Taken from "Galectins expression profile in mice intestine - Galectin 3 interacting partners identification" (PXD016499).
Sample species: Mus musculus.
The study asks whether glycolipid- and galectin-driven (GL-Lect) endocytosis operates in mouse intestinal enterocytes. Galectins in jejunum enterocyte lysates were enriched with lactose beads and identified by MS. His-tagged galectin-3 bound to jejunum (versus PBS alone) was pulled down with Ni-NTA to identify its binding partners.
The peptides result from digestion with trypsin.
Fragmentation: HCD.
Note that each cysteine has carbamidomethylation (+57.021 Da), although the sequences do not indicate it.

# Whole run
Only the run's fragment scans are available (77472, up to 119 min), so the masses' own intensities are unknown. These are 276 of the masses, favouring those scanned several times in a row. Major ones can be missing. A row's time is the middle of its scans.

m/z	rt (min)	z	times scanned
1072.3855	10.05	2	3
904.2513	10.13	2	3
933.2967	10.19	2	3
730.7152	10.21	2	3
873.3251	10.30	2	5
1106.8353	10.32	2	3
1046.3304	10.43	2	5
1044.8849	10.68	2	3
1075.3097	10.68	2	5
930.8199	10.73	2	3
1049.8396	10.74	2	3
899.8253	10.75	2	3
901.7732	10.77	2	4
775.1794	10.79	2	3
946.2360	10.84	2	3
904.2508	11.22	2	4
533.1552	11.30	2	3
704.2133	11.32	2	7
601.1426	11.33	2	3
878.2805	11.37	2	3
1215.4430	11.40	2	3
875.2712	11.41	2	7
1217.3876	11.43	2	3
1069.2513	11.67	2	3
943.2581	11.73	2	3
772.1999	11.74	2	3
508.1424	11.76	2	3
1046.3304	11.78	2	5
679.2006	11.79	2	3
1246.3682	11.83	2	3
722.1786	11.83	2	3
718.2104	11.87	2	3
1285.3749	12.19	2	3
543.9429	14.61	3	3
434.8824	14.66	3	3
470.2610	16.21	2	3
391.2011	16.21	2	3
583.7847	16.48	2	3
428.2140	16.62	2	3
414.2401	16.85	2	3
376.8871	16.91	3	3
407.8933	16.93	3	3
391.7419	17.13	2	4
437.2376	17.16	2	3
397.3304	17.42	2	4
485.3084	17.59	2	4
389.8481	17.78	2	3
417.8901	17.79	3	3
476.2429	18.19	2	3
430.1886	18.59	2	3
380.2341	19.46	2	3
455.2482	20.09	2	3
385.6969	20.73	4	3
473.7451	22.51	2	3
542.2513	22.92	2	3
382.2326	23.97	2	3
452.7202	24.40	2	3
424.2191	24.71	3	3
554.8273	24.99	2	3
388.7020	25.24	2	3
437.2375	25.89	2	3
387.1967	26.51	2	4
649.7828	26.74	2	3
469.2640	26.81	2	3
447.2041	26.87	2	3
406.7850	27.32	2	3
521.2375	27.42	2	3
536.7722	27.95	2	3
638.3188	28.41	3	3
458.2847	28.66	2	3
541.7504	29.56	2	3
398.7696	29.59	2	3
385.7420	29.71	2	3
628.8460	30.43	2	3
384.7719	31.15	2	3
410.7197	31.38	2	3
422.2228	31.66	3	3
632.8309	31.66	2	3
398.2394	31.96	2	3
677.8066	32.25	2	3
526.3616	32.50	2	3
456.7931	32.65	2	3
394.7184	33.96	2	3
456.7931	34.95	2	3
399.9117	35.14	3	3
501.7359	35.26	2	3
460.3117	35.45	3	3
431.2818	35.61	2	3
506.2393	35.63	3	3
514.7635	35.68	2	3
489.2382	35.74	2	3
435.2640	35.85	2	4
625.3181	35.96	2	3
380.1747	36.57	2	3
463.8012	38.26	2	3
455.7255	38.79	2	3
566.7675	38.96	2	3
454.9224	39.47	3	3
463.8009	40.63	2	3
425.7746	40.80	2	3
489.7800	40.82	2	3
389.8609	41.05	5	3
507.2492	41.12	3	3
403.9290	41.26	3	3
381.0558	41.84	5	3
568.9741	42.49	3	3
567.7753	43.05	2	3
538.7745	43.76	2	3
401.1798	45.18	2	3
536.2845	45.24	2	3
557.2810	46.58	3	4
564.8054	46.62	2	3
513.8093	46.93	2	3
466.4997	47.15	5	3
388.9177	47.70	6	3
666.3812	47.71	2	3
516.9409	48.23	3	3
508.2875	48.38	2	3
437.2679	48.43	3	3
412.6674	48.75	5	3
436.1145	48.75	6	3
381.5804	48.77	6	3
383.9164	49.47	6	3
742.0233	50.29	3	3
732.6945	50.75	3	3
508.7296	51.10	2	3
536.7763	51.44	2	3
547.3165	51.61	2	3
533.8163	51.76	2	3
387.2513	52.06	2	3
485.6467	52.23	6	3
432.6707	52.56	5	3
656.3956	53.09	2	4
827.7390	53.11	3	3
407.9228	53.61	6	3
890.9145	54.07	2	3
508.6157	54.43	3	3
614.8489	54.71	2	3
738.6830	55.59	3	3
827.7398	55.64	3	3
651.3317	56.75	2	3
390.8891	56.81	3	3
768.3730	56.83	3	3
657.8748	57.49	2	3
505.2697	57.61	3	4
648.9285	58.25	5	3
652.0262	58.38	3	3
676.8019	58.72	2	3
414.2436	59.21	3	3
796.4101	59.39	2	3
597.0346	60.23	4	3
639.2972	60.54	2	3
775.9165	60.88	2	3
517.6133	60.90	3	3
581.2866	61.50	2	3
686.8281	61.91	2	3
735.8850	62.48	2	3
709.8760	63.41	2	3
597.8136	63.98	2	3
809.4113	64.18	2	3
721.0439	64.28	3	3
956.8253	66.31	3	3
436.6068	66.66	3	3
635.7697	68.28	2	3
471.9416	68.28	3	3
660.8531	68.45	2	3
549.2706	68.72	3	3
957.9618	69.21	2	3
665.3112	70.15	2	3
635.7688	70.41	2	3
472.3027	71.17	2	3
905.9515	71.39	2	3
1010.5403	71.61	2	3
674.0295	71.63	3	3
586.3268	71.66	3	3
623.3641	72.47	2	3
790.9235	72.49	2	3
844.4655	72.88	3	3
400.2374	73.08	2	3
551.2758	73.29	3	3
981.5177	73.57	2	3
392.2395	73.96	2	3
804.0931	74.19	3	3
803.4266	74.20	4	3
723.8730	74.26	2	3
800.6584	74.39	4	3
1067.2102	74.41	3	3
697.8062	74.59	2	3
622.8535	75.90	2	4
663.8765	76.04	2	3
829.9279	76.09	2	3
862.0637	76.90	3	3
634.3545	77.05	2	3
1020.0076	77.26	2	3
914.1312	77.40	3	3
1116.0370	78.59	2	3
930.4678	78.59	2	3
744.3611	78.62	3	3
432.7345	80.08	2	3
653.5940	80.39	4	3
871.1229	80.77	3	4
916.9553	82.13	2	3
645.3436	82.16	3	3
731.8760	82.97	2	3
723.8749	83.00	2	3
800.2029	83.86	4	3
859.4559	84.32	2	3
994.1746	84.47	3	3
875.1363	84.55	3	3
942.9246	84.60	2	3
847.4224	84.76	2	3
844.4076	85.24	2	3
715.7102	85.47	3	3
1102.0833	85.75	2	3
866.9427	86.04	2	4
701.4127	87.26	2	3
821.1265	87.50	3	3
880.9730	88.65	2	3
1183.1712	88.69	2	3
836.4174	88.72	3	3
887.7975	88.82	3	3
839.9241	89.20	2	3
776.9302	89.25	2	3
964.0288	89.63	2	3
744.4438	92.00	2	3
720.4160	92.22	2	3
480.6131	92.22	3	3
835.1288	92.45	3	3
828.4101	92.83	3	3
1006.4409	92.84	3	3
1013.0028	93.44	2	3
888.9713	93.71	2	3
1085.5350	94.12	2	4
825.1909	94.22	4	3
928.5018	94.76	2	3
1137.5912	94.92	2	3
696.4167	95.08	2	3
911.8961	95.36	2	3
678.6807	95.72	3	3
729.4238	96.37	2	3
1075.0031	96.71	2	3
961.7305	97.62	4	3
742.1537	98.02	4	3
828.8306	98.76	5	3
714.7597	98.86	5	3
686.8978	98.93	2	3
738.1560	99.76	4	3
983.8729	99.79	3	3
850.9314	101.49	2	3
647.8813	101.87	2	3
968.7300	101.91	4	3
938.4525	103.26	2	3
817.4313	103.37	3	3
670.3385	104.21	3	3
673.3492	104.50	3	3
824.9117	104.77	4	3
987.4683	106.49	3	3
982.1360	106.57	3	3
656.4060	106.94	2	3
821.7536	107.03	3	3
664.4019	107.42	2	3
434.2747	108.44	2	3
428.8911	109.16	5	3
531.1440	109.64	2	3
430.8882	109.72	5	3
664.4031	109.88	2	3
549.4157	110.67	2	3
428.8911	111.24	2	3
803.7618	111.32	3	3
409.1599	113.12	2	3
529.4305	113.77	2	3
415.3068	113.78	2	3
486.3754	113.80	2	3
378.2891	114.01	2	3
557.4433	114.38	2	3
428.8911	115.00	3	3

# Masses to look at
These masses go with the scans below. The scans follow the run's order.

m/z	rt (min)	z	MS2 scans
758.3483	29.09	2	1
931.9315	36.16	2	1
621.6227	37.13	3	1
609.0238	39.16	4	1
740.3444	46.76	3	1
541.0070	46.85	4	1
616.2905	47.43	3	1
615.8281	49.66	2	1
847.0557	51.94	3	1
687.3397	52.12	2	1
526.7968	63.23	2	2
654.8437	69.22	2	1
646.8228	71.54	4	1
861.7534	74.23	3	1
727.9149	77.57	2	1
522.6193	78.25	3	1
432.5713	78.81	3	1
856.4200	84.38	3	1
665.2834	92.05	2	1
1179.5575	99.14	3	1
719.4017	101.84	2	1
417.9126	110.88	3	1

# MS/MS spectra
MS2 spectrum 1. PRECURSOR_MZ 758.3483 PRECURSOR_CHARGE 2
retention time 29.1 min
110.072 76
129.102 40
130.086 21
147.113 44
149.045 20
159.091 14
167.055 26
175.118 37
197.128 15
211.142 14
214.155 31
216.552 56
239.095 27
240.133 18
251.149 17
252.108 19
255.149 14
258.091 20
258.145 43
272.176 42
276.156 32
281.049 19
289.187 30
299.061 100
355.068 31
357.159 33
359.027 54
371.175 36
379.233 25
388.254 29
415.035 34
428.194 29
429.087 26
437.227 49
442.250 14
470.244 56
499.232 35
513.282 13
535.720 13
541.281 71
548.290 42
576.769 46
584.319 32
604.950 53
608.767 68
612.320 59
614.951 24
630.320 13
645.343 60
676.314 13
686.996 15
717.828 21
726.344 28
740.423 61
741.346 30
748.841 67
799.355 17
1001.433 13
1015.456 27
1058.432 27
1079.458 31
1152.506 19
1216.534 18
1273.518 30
Fragment matches: {"110.072": "immonium H", "129.102": "y(1)-H2O", "130.086": "y(1)-NH3", "147.113": "y(1)", "159.091": "immonium W", "258.145": "y(2)-H2O", "272.176": "a(2)", "276.156": "y(2)", "437.227": "b(3)", "535.720": "b(8)++", "576.769": "y(10)-CH4SO++", "608.767": "y(10)++", "726.344": "precursor-CH4SO++", "1079.458": "y(9)", "1216.534": "y(10)"}
Possible sequences:
1) WLHNEDQM(+15.99)AVEK (confidence 90%)

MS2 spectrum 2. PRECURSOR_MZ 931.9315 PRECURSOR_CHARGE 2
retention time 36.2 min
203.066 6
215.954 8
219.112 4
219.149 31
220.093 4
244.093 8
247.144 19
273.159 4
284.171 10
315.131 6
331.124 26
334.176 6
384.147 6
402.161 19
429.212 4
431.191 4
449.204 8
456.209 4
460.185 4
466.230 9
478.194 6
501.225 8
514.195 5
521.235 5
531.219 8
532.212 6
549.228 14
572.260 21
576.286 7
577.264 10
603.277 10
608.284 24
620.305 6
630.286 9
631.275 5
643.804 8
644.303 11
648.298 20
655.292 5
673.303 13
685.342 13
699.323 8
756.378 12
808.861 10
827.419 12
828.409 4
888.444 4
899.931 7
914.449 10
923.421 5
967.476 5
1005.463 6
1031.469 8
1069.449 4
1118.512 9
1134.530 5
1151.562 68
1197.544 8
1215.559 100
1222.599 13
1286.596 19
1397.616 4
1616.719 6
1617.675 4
Fragment matches: {"203.066": "int SD", "219.149": "a(2)", "244.093": "int DQ", "247.144": "b(2)", "284.171": "y(2)", "315.131": "int DQA", "331.124": "int SDQ", "334.176": "b(3)", "402.161": "int SDQA", "431.191": "b(4)-H2O", "449.204": "b(4)", "460.185": "int PSGM(+15.99)A", "531.219": "int PSGM(+15.99)AA", "572.260": "y(4)", "576.286": "y(11)-CH4SO++", "577.264": "b(5)", "608.284": "y(11)++", "620.305": "a(6)", "630.286": "b(6)-H2O", "631.275": "b(6)-NH3", "643.804": "y(12)++", "644.303": "y(12)++ M+1", "648.298": "b(6)", "685.342": "y(5)", "699.323": "y(13)-NH3++", "756.378": "y(6)", "808.861": "y(15)++", "827.419": "y(7)", "899.931": "precursor-CH4SO++", "923.421": "precursor-NH3++", "967.476": "y(9)-CH4SO", "1031.469": "y(9)", "1118.512": "y(10)", "1151.562": "y(11)-CH4SO", "1197.544": "y(11)-H2O", "1215.559": "y(11)", "1222.599": "y(12)-CH4SO", "1286.596": "y(12)", "1397.616": "y(13)-NH3", "1616.719": "y(15)"}
Possible sequences:
1) FVSDQAPSGM(+15.99)AALCQHK (confidence 99%)

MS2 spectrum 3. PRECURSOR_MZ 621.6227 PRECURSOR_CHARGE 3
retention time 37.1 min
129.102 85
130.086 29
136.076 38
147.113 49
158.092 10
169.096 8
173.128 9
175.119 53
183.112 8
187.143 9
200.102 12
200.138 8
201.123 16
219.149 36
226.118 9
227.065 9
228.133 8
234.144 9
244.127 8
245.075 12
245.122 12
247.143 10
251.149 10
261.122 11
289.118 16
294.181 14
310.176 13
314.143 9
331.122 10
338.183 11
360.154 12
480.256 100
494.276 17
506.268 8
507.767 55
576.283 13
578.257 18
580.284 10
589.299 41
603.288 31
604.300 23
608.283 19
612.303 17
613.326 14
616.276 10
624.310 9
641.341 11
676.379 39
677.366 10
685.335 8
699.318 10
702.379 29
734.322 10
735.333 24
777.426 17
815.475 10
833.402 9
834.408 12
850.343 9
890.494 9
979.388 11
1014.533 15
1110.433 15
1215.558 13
The same neutral mass as scan 2, in a different charge state. Shared peaks include that scan's b(2), y(11) and y(11)++.
Fragment matches: {"129.102": "y(1)-H2O", "130.086": "y(1)-NH3", "147.113": "y(1)", "219.149": "a(2)", "247.143": "b(2)", "576.283": "y(11)-CH4SO++", "608.283": "y(11)++", "699.318": "y(13)-NH3++", "1215.558": "y(11)"}
Possible sequences:
1) FVSDQAPSGM(+15.99)AALCQHK (confidence 90%)

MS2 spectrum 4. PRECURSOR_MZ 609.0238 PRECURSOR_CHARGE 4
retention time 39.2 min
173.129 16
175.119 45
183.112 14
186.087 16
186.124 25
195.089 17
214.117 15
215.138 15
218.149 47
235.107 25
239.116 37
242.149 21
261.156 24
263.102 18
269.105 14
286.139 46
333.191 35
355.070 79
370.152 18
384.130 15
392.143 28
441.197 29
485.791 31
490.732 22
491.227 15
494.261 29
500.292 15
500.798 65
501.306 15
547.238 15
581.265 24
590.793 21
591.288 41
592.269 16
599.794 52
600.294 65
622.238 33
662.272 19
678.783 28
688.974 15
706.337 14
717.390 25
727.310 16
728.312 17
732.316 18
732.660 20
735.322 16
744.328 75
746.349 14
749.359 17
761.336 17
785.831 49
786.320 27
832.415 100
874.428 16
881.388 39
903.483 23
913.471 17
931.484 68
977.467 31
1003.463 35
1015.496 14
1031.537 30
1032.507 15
Fragment matches: {"175.119": "y(1)", "239.116": "b(2)", "370.152": "b(3)", "384.130": "int MHD", "441.197": "y(6)++", "490.732": "y(7)++", "581.265": "y(4)", "622.238": "b(5)", "678.783": "y(10)++", "727.310": "b(12)++", "728.312": "y(11)++", "735.322": "b(6)", "744.328": "y(5)", "785.831": "y(12)++", "881.388": "y(6)"}
Possible sequences:
1) THMHDLKDVTCDVHYENYR (confidence 99%)

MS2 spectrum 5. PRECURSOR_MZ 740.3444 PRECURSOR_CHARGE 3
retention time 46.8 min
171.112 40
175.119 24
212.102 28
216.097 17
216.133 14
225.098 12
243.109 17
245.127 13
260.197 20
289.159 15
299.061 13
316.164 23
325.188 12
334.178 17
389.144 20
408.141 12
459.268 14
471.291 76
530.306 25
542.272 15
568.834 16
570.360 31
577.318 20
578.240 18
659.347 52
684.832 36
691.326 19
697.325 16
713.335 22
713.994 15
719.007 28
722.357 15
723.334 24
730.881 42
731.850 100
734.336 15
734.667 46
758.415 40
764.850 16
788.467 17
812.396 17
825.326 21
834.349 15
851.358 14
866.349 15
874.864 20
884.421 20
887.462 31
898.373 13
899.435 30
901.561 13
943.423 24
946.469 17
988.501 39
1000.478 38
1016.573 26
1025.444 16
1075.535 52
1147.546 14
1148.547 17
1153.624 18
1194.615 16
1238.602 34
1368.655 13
Fragment matches: {"171.112": "b(1)", "260.197": "y(2)", "316.164": "b(2)-H2O", "325.188": "int PNI", "334.178": "b(2)", "408.141": "int YED", "471.291": "y(4)", "570.360": "y(5)", "578.240": "b(4)", "684.832": "y(12)++", "691.326": "b(5)", "719.007": "precursor-CH4SO+++", "734.336": "precursor-H2O+++", "734.667": "precursor-NH3+++", "764.850": "y(13)++", "825.326": "b(13)++", "851.358": "b(6)", "866.349": "b(14)-NH3++", "874.864": "b(14)++", "943.423": "y(16)++", "946.469": "y(8)", "1368.655": "y(12)"}
Possible sequences:
1) (+42.01)-KYEDICPSTHNM(+15.99)DVPNIK (confidence 90%)

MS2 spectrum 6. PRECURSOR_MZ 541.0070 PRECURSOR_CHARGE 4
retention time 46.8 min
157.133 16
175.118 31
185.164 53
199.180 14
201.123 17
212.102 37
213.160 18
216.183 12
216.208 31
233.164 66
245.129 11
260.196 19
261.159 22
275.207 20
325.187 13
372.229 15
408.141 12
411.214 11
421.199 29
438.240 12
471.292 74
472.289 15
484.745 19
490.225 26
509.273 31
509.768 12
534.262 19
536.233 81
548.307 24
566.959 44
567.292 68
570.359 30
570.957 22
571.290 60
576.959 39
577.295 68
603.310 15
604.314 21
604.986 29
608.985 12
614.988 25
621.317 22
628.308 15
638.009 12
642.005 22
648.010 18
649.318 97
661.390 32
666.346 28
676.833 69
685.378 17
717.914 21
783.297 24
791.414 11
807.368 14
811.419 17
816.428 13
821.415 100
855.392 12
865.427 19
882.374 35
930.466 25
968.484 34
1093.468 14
Against scan 5, this peptide measures about 58.01 Da lighter. Shared peaks include scan 5's y(2), y(4) and y(5).
Fragment matches: {"260.196": "y(2)", "325.187": "int PNI", "408.141": "int YED", "471.292": "y(4)", "534.262": "y(9)++", "536.233": "b(4)", "570.359": "y(5)", "628.308": "y(11)++", "649.318": "b(5)", "676.833": "y(12)++", "685.378": "y(6)", "816.428": "y(7)", "930.466": "y(8)"}
Possible sequences:
1) KYEDICPSTHNMDVPNIK (confidence 99%)

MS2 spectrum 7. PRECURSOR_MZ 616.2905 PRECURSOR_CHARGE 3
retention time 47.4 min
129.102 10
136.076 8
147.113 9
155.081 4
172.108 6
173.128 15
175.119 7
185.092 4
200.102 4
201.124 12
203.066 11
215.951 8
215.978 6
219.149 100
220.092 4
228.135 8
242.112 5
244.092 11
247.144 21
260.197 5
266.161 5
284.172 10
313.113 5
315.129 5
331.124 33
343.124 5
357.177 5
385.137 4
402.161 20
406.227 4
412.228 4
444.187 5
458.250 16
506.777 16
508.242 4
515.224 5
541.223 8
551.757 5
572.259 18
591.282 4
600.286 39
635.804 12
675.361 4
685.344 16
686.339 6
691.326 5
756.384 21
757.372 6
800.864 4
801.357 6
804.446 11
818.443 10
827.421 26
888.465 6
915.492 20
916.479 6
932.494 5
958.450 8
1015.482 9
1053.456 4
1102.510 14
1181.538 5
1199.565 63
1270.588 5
Against scan 3, this peptide measures about 16.00 Da lighter. Shared peaks include that scan's b(2) and y(1). Shifted by that mass, divided by the ion's charge: that scan's y(11) to 1199.565, y(11)++ to 600.286.
Fragment matches: {"129.102": "y(1)-H2O", "147.113": "y(1)", "172.108": "int QA-CO", "185.092": "int PS", "200.102": "int QA", "203.066": "int SD", "219.149": "a(2)", "242.112": "int PSG", "244.092": "int DQ", "247.144": "b(2)", "266.161": "y(2)-H2O", "284.172": "y(2)", "313.113": "int SDQ-H2O", "315.129": "int DQA", "331.124": "int SDQ", "402.161": "int SDQA", "412.228": "y(3)", "444.187": "int PSGMA", "508.242": "y(9)++", "515.224": "int PSGMAA", "551.757": "y(10)++", "572.259": "y(4)", "591.282": "y(11)-H2O++", "600.286": "y(11)++", "635.804": "y(12)++", "685.344": "y(5)", "691.326": "y(13)-NH3++", "756.384": "y(6)", "800.864": "y(15)++", "827.421": "y(7)", "958.450": "y(8)", "1015.482": "y(9)", "1102.510": "y(10)", "1181.538": "y(11)-H2O", "1199.565": "y(11)", "1270.588": "y(12)"}
Possible sequences:
1) FVSDQAPSGMAALCQHK (confidence 99%)

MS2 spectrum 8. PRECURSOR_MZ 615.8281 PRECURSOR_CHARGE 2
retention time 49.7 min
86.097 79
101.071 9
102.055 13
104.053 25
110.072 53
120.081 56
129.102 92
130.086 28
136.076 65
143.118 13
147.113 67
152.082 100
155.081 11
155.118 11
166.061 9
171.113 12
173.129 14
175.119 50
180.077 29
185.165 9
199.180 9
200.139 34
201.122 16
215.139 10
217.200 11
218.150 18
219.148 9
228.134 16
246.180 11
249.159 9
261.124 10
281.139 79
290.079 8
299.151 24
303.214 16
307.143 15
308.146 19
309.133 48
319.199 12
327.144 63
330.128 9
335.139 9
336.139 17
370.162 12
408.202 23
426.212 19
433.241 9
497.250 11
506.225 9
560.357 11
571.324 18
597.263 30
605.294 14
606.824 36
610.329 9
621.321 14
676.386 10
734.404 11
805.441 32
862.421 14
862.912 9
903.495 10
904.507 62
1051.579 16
Fragment matches: {"86.097": "immonium L/I", "110.072": "immonium H", "120.081": "immonium F", "129.102": "y(1)-H2O", "130.086": "y(1)-NH3", "143.118": "int VA-CO", "147.113": "y(1)", "152.082": "a(1)", "171.113": "int VA", "180.077": "b(1)", "200.139": "y(2)-H2O", "201.122": "y(2)-NH3", "218.150": "y(2)", "299.151": "a(2)", "309.133": "b(2)-H2O", "319.199": "y(3)", "327.144": "b(2)", "408.202": "b(3)-H2O", "426.212": "b(3)", "433.241": "y(4)", "497.250": "b(4)", "606.824": "precursor-H2O++", "610.329": "b(5)", "621.321": "y(6)", "734.404": "y(7)", "805.441": "y(8)", "904.507": "y(9)", "1051.579": "y(10)"}
Possible sequences:
1) (+42.01)-HFVALSTNTAK (confidence 85%)
2) other (confidence 15%)

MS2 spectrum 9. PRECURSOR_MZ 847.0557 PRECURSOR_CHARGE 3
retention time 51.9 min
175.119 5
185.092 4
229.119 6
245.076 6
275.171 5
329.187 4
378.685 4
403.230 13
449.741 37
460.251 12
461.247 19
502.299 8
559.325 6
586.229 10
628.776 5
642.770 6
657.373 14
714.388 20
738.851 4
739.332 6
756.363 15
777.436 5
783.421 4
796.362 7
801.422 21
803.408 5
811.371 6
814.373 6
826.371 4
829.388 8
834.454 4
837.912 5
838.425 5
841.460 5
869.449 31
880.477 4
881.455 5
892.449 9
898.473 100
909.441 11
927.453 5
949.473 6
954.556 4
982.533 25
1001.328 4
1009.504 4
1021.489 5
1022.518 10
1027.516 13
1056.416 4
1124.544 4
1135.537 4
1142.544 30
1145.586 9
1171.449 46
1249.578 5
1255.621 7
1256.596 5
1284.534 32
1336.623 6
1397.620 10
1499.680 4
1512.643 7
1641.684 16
Fragment matches: {"175.119": "y(1)", "185.092": "int PS", "229.119": "int DI", "245.076": "int DE", "329.187": "y(6)++", "449.741": "y(9)++", "461.247": "y(4)", "586.229": "b(11)++", "642.770": "b(12)++", "657.373": "y(6)", "714.388": "y(7)", "739.332": "b(7)", "801.422": "y(8)", "826.371": "b(8)", "881.455": "y(9)-NH3", "898.473": "y(9)", "1009.504": "y(10)-H2O", "1027.516": "y(10)", "1056.416": "b(10)", "1142.544": "y(11)", "1171.449": "b(11)", "1255.621": "y(12)", "1284.534": "b(12)", "1397.620": "b(13)", "1512.643": "b(14)", "1641.684": "b(15)"}
Possible sequences:
1) GLNTSHESDDDILDEPSGPVGTQR (confidence 99%)

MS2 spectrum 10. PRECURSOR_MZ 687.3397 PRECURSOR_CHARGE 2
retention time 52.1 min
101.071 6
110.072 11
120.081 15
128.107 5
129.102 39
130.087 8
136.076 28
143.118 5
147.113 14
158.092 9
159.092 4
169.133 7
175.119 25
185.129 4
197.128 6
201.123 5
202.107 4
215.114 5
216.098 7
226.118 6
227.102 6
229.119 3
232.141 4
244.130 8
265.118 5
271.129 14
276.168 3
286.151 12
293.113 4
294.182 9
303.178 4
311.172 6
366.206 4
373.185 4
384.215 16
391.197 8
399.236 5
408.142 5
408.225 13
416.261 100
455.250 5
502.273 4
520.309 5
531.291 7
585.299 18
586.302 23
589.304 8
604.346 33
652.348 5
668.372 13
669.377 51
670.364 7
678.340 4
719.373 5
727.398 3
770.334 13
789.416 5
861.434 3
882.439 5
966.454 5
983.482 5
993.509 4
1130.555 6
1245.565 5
Fragment matches: {"120.081": "immonium F", "129.102": "y(1)-H2O", "130.087": "y(1)-NH3", "136.076": "immonium Y", "147.113": "y(1)", "226.118": "b(2)-H2O", "227.102": "b(2)-NH3", "244.130": "b(2)", "294.182": "y(2)", "311.172": "int PVN", "373.185": "b(3)-H2O", "391.197": "b(3)", "408.225": "y(3)", "604.346": "y(5)", "678.340": "precursor-H2O++", "719.373": "y(6)", "770.334": "b(6)", "882.439": "y(7)", "966.454": "b(8)", "983.482": "y(8)", "1130.555": "y(9)"}
Possible sequences:
1) KDFTYDPVNFK (confidence 99%)

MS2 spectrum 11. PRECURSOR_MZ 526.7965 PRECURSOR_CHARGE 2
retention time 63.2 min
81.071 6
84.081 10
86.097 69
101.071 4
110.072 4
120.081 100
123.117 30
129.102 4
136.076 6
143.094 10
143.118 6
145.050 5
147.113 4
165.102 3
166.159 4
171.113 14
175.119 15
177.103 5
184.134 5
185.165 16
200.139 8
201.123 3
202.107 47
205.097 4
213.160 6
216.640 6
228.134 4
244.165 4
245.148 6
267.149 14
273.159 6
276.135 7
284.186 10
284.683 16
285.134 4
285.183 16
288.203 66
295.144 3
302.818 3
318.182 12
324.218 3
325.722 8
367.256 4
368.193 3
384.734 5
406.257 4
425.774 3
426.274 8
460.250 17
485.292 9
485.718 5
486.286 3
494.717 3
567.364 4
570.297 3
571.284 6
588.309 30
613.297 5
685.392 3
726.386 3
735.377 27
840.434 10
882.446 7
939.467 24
Fragment matches: {"86.097": "immonium L/I", "101.071": "immonium Q", "120.081": "immonium F", "136.076": "immonium Y", "175.119": "y(1)", "185.165": "a(2)", "213.160": "b(2)", "726.386": "y(5)", "840.434": "y(6)"}
Possible sequences:
1) VLNLQYFR (confidence 95%)

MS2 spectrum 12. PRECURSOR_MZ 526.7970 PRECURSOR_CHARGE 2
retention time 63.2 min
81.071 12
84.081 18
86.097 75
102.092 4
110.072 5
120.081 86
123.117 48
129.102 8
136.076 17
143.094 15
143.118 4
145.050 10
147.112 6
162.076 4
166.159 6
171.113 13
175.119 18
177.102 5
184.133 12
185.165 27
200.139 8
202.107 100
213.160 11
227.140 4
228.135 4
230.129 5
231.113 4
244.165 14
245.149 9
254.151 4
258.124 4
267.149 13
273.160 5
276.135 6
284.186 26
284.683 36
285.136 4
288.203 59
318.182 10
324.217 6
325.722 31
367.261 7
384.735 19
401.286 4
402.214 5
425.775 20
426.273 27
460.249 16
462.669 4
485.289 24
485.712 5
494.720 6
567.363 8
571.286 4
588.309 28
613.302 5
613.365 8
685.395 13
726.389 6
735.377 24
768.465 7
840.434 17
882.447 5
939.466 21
Same precursor as scan 11 and at about the same time. The peaks in common include scan 11's b(2), y(1), y(5) and y(6).
Fragment matches: {"86.097": "immonium L/I", "120.081": "immonium F", "136.076": "immonium Y", "175.119": "y(1)", "185.165": "a(2)", "213.160": "b(2)", "613.302": "y(4)", "726.389": "y(5)", "840.434": "y(6)"}
Possible sequences:
1) VLNLQYFR (confidence 98%)

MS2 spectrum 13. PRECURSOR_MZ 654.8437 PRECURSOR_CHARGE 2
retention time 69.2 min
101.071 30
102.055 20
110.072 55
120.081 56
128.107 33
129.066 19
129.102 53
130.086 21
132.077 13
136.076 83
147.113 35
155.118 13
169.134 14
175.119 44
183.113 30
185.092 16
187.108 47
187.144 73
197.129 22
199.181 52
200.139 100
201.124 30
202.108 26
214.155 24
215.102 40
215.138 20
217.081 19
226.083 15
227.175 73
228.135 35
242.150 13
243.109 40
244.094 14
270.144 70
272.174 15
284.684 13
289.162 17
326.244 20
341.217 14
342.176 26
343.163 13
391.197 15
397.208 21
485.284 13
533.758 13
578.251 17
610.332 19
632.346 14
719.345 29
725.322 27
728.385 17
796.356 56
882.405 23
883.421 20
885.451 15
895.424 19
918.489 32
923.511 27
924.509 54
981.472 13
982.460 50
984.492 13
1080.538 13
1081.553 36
Fragment matches: {"101.071": "immonium Q", "129.102": "y(1)-H2O", "130.086": "y(1)-NH3", "136.076": "immonium Y", "147.113": "y(1)", "200.139": "a(2)", "228.135": "b(2)", "391.197": "b(3)", "918.489": "y(9)", "1081.553": "y(10)"}
Possible sequences:
1) NLYSDLQALGSK (confidence 90%)

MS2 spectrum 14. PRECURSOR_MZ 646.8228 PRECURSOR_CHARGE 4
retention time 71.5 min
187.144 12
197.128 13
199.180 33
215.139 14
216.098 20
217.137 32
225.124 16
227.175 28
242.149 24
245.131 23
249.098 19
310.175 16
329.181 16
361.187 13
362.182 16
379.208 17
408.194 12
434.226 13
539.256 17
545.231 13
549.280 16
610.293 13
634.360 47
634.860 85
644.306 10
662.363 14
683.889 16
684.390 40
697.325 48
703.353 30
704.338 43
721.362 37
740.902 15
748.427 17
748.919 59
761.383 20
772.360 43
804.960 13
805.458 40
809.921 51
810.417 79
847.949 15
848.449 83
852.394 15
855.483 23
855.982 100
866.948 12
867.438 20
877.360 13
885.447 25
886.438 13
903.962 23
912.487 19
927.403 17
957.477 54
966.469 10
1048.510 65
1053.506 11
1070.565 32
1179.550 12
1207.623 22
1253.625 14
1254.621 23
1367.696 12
Fragment matches: {"249.098": "b(2)-NH3", "361.187": "b(6)++", "362.182": "b(3)-NH3", "379.208": "b(3)", "539.256": "y(4)", "549.280": "int PSNLH", "610.293": "y(5)", "662.363": "int PSNLHL", "697.325": "y(6)", "703.353": "b(6)-H2O", "704.338": "b(6)-NH3", "721.362": "b(6)", "761.383": "y(13)++", "809.921": "y(14)++", "810.417": "y(7)", "852.394": "b(7)", "866.948": "y(15)++", "957.477": "y(8)", "1070.565": "y(9)", "1207.623": "y(10)"}
Possible sequences:
1) QHILNDMNPSNLHLFISAYNSR (confidence 99%)

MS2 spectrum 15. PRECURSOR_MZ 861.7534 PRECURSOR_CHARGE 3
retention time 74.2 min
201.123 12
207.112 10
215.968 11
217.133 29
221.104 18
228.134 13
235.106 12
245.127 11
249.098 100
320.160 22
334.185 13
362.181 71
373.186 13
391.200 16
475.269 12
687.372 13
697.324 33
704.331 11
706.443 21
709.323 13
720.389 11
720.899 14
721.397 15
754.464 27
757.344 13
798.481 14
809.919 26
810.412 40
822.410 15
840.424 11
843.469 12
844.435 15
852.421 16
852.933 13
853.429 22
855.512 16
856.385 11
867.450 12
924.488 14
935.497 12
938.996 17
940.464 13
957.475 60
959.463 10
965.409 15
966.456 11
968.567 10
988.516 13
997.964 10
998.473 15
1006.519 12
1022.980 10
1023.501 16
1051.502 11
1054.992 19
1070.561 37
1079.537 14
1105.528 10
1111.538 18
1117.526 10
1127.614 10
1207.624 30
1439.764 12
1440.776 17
Relative to scan 14, this peptide measures about 1.02 Da lighter. Recurring here: scan 14's y(6), y(7), y(8), y(9), y(10) and y(14)++.
Fragment matches: {"201.123": "int IS", "207.112": "int AY-CO", "221.104": "a(2)", "228.134": "int LN", "235.106": "int AY", "245.127": "y(2)-NH3", "249.098": "b(2)", "334.185": "a(3)", "362.181": "b(3)", "475.269": "b(4)", "697.324": "y(6)", "704.331": "b(6)", "757.344": "b(13)++", "809.919": "y(14)++", "810.412": "y(7)", "940.464": "y(16)++", "957.475": "y(8)", "965.409": "b(8)", "997.964": "y(17)++", "998.473": "y(17)++ M+1", "1022.980": "b(18)++", "1054.992": "y(18)++", "1070.561": "y(9)", "1079.537": "y(19)-CH4SO++", "1111.538": "y(19)++", "1207.624": "y(10)"}
Possible sequences:
1) (-17.03)-QHILNDM(+15.99)NPSNLHLFISAYNSR (confidence 99%)

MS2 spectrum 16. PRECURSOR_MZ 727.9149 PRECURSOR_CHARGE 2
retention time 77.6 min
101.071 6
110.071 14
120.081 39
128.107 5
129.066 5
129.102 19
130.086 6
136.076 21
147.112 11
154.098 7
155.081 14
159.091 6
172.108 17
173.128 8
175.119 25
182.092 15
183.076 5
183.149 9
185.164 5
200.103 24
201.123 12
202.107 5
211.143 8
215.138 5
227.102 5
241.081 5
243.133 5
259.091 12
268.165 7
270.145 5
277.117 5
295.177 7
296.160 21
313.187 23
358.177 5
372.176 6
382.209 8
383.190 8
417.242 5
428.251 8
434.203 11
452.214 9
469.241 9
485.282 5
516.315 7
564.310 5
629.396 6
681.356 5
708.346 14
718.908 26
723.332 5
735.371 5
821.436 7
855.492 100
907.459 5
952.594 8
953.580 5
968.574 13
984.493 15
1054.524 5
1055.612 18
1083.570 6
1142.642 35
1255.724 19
Fragment matches: {"101.071": "a(1)", "172.108": "a(2)", "173.128": "int LS-CO", "175.119": "y(1)", "182.092": "b(2)-H2O", "183.076": "b(2)-NH3", "183.149": "int LP-CO", "200.103": "b(2)", "201.123": "int LS", "211.143": "int LP", "215.138": "int EI-CO", "227.102": "int PE", "243.133": "int EI", "295.177": "b(3)-H2O", "296.160": "b(3)-NH3", "313.187": "b(3)", "382.209": "b(4)-H2O", "383.190": "b(4)-NH3", "417.242": "y(3)", "428.251": "y(7)++", "469.241": "b(5)-H2O", "516.315": "y(4)", "629.396": "y(5)", "718.908": "precursor-H2O++", "855.492": "y(7)", "968.574": "y(8)", "1055.612": "y(9)", "1142.642": "y(10)", "1255.724": "y(11)"}
Possible sequences:
1) QALSSLPEIVLER (confidence 99%)

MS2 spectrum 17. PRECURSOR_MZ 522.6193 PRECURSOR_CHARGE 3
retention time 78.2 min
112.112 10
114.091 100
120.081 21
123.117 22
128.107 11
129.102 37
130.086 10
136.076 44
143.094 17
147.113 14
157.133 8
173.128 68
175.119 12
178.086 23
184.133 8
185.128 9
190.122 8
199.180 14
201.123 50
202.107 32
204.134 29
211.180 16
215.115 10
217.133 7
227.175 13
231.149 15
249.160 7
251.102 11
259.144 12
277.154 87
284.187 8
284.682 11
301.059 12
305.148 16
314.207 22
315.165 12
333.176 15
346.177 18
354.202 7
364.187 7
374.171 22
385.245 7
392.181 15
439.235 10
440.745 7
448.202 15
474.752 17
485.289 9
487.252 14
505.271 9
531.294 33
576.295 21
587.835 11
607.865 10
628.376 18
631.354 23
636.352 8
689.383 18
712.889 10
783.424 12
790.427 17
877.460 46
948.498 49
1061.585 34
Fragment matches: {"114.091": "a(1)", "129.102": "y(1)-H2O", "130.086": "y(1)-NH3", "136.076": "immonium Y", "147.113": "y(1)", "157.133": "int LA-CO", "173.128": "int SI-CO", "185.128": "int LA", "199.180": "int IL-CO", "201.123": "int SI", "204.134": "y(2)", "227.175": "int IL", "251.102": "int YS", "277.154": "a(2)", "305.148": "b(2)", "314.207": "int SIL", "315.165": "y(3)-H2O", "333.176": "y(3)", "364.187": "a(3)", "374.171": "b(3)-H2O", "385.245": "int SILA", "392.181": "b(3)", "439.235": "y(8)++", "448.202": "y(4)", "474.752": "y(9)++", "487.252": "b(4)-H2O", "505.271": "b(4)", "531.294": "y(10)++", "576.295": "y(5)", "587.835": "y(11)++", "631.354": "y(12)++", "689.383": "b(6)", "712.889": "y(13)++", "783.424": "precursor++", "790.427": "y(7)", "877.460": "b(8)", "948.498": "y(9)", "1061.585": "y(10)"}
Possible sequences:
1) (+42.01)-VYSILASTLKDEGK (confidence 85%)
2) other (confidence 15%)

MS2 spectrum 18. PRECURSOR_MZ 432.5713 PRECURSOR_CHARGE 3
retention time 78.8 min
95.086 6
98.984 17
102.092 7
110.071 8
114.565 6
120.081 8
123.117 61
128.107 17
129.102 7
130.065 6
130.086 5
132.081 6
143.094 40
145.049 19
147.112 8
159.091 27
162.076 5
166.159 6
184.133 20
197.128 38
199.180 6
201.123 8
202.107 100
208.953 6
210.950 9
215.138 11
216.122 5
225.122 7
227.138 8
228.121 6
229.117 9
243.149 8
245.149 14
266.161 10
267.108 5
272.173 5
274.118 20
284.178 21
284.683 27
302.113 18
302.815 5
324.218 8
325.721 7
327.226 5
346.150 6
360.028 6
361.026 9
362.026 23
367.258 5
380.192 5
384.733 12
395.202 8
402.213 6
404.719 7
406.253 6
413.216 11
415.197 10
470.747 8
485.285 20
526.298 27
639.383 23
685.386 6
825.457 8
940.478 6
Fragment matches: {"110.071": "immonium H", "129.102": "y(1)-H2O", "130.086": "y(1)-NH3", "147.112": "y(1)", "159.091": "immonium W", "215.138": "a(2)", "225.122": "b(2)-H2O", "266.161": "y(2)-H2O", "395.202": "y(3)-H2O", "404.719": "y(6)-NH3++", "413.216": "y(3)", "470.747": "y(7)++", "526.298": "y(4)", "639.383": "y(5)", "825.457": "y(6)", "940.478": "y(7)"}
Possible sequences:
1) ELIDWLIEHK (confidence 99%)

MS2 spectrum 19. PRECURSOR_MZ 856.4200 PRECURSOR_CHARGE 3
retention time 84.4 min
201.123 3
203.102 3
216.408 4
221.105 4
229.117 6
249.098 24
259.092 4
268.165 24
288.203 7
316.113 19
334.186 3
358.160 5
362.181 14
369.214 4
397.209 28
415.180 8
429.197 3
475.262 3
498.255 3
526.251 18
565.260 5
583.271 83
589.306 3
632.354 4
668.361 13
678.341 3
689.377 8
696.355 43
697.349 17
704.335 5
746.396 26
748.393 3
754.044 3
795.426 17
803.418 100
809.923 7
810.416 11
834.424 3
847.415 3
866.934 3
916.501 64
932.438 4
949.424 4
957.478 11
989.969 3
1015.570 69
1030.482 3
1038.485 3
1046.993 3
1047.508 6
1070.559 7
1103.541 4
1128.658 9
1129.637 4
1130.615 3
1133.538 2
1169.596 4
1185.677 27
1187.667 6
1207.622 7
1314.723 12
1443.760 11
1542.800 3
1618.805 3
Relative to scan 15, the neutral mass is about 16.00 Da lighter. The peaks in common include scan 15's b(3), b(4), b(6), y(7), y(8), y(9), y(10) and y(14)++. Moved by the same mass, divided by the ion's charge: scan 15's b(8) to 949.424, y(17)++ to 989.969, y(18)++ to 1046.993, y(19)++ to 1103.541.
Fragment matches: {"221.105": "a(2)", "249.098": "b(2)", "334.186": "a(3)", "362.181": "b(3)", "475.262": "b(4)", "589.306": "b(5)", "704.335": "b(6)", "809.923": "y(14)++", "810.416": "y(7)", "866.934": "y(15)++", "949.424": "b(8)", "957.478": "y(8)", "989.969": "y(17)++", "1038.485": "y(18)-NH3++", "1046.993": "y(18)++", "1070.559": "y(9)", "1103.541": "y(19)++", "1207.622": "y(10)", "1618.805": "y(14)"}
Possible sequences:
1) (-17.03)-QHILNDMNPSNLHLFISAYNSR (confidence 90%)

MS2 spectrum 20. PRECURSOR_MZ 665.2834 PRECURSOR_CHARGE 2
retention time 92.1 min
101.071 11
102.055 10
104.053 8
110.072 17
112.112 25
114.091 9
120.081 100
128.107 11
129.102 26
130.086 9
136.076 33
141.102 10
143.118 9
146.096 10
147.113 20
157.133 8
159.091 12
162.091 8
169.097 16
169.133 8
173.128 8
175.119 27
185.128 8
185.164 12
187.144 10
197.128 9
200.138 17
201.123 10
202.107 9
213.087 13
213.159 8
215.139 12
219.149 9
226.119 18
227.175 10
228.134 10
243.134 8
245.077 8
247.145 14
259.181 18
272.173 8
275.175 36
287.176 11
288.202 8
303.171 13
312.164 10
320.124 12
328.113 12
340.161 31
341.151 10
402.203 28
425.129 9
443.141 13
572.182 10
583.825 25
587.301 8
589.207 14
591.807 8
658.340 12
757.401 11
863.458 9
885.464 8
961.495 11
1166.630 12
Fragment matches: {"101.071": "immonium Q", "102.055": "immonium E", "112.112": "a(1)", "120.081": "immonium F", "245.077": "y(2)-NH3", "259.181": "a(2)", "287.176": "b(2)", "328.113": "int PDD", "340.161": "int PQN", "402.203": "b(3)", "572.182": "y(5)-NH3", "589.207": "y(5)"}
Possible sequences:
1) (+26.02)-IFDPQNPDDNE (confidence 35%)
2) other (confidence 65%)

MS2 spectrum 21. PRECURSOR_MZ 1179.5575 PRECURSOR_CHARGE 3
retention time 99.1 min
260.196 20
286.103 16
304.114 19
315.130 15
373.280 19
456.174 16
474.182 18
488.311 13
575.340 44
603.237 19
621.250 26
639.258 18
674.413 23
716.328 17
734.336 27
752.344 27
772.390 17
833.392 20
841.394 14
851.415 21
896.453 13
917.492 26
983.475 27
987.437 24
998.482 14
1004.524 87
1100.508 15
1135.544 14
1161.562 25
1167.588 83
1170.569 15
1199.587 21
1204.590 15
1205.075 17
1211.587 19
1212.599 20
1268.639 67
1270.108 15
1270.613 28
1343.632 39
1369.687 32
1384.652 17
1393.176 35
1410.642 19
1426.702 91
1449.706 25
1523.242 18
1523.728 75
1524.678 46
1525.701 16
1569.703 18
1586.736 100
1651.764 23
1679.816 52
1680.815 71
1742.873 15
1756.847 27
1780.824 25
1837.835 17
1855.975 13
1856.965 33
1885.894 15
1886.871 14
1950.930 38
Fragment matches: {"260.196": "y(2)", "286.103": "b(3)-H2O", "304.114": "b(3)", "315.130": "int QEG", "373.280": "y(3)", "474.182": "b(5)-H2O", "488.311": "y(4)", "575.340": "y(5)", "621.250": "b(6)-H2O", "639.258": "b(6)", "674.413": "y(6)", "734.336": "b(7)-H2O", "752.344": "b(7)", "833.392": "b(8)-H2O", "841.394": "y(15)-H2O++", "851.415": "b(8)", "917.492": "y(8)", "998.482": "b(9)", "1004.524": "y(9)", "1167.588": "y(10)", "1204.590": "y(22)++", "1268.639": "y(11)", "1270.108": "y(23)++", "1270.613": "y(23)++ M+1", "1343.632": "y(24)++", "1369.687": "y(12)", "1384.652": "y(25)-NH3++", "1393.176": "y(25)++", "1410.642": "b(13)", "1426.702": "y(13)", "1449.706": "y(26)++", "1523.242": "y(27)++", "1523.728": "b(14)", "1569.703": "y(14)-NH3", "1586.736": "y(14)", "1651.764": "b(15)", "1756.847": "y(16)", "1780.824": "b(16)", "1837.835": "b(17)", "1885.894": "y(17)", "1950.930": "b(18)"}
Possible sequences:
1) TSDSTFLVFMSHGIQEGICGTTYSNEVSDILK (confidence 99%)

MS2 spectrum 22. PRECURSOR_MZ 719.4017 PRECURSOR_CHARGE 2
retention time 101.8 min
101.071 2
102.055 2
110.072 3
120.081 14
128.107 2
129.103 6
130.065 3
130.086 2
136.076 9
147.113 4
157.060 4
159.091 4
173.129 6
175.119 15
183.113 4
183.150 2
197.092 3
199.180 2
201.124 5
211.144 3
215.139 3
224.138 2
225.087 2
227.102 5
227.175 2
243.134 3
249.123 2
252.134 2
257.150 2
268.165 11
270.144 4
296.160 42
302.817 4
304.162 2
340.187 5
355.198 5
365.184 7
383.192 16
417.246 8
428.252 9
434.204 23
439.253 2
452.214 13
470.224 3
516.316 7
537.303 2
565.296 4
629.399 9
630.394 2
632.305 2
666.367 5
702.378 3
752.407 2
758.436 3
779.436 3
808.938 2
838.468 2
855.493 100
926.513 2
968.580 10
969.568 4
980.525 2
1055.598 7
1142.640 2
Compared with scan 16, the neutral mass is about 17.03 Da lighter. Shared peaks include that scan's y(3), y(4), y(5), y(7), y(7)++, y(8), y(9) and y(10). Shifted by that mass: scan 16's b(3) to 296.160.
Fragment matches: {"101.071": "immonium Q", "102.055": "immonium E", "173.129": "int LS-CO", "175.119": "y(1)", "183.113": "int LS-H2O", "183.150": "int LP-CO", "201.124": "int LS", "211.144": "int LP", "215.139": "int EI-CO", "227.102": "int PE", "243.134": "int EI", "268.165": "a(3)", "296.160": "b(3)", "304.162": "y(2)", "340.187": "int LPE", "355.198": "a(4)", "365.184": "b(4)-H2O", "383.192": "b(4)", "417.246": "y(3)", "428.252": "y(7)++", "439.253": "int PEIV", "452.214": "b(5)-H2O", "470.224": "b(5)", "516.316": "y(4)", "565.296": "b(6)-H2O", "629.399": "y(5)", "758.436": "y(6)", "838.468": "y(7)-NH3", "855.493": "y(7)", "968.580": "y(8)", "1055.598": "y(9)", "1142.640": "y(10)"}
Possible sequences:
1) (-17.03)-QALSSLPEIVLER (confidence 99%)

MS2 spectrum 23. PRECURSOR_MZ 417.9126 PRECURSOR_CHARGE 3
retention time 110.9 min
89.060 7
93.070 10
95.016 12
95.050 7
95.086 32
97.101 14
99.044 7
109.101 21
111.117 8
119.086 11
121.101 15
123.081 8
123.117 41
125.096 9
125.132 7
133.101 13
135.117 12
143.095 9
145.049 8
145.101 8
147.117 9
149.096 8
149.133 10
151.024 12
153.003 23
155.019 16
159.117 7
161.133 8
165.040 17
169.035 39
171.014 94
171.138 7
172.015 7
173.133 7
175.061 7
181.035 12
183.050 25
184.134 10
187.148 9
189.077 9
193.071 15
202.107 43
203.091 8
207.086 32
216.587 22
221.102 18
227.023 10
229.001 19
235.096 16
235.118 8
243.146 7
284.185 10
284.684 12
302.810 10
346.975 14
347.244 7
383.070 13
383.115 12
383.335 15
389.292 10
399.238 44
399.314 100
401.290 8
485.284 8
Fragment matches: none
Possible sequences: no confident match

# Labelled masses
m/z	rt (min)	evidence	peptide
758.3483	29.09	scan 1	WLHNEDQM(+15.99)AVEK
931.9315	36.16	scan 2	FVSDQAPSGM(+15.99)AALCQHK
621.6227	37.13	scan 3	FVSDQAPSGM(+15.99)AALCQHK
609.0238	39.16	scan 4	THMHDLKDVTCDVHYENYR
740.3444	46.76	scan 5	(+42.01)-KYEDICPSTHNM(+15.99)DVPNIK
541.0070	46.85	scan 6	KYEDICPSTHNMDVPNIK
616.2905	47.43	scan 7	FVSDQAPSGMAALCQHK
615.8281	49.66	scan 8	(+42.01)-HFVALSTNTAK
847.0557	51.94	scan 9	GLNTSHESDDDILDEPSGPVGTQR
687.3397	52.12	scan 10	KDFTYDPVNFK
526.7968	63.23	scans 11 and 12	VLNLQYFR
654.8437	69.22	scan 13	NLYSDLQALGSK
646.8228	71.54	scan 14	QHILNDMNPSNLHLFISAYNSR
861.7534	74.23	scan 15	(-17.03)-QHILNDM(+15.99)NPSNLHLFISAYNSR
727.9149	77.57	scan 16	QALSSLPEIVLER
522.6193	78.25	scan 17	(+42.01)-VYSILASTLKDEGK
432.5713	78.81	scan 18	ELIDWLIEHK
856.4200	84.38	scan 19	(-17.03)-QHILNDMNPSNLHLFISAYNSR
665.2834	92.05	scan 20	(+26.02)-IFDPQNPDDNE (only a guess)
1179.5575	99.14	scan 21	TSDSTFLVFMSHGIQEGICGTTYSNEVSDILK
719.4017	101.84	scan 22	(-17.03)-QALSSLPEIVLER
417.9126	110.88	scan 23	unassigned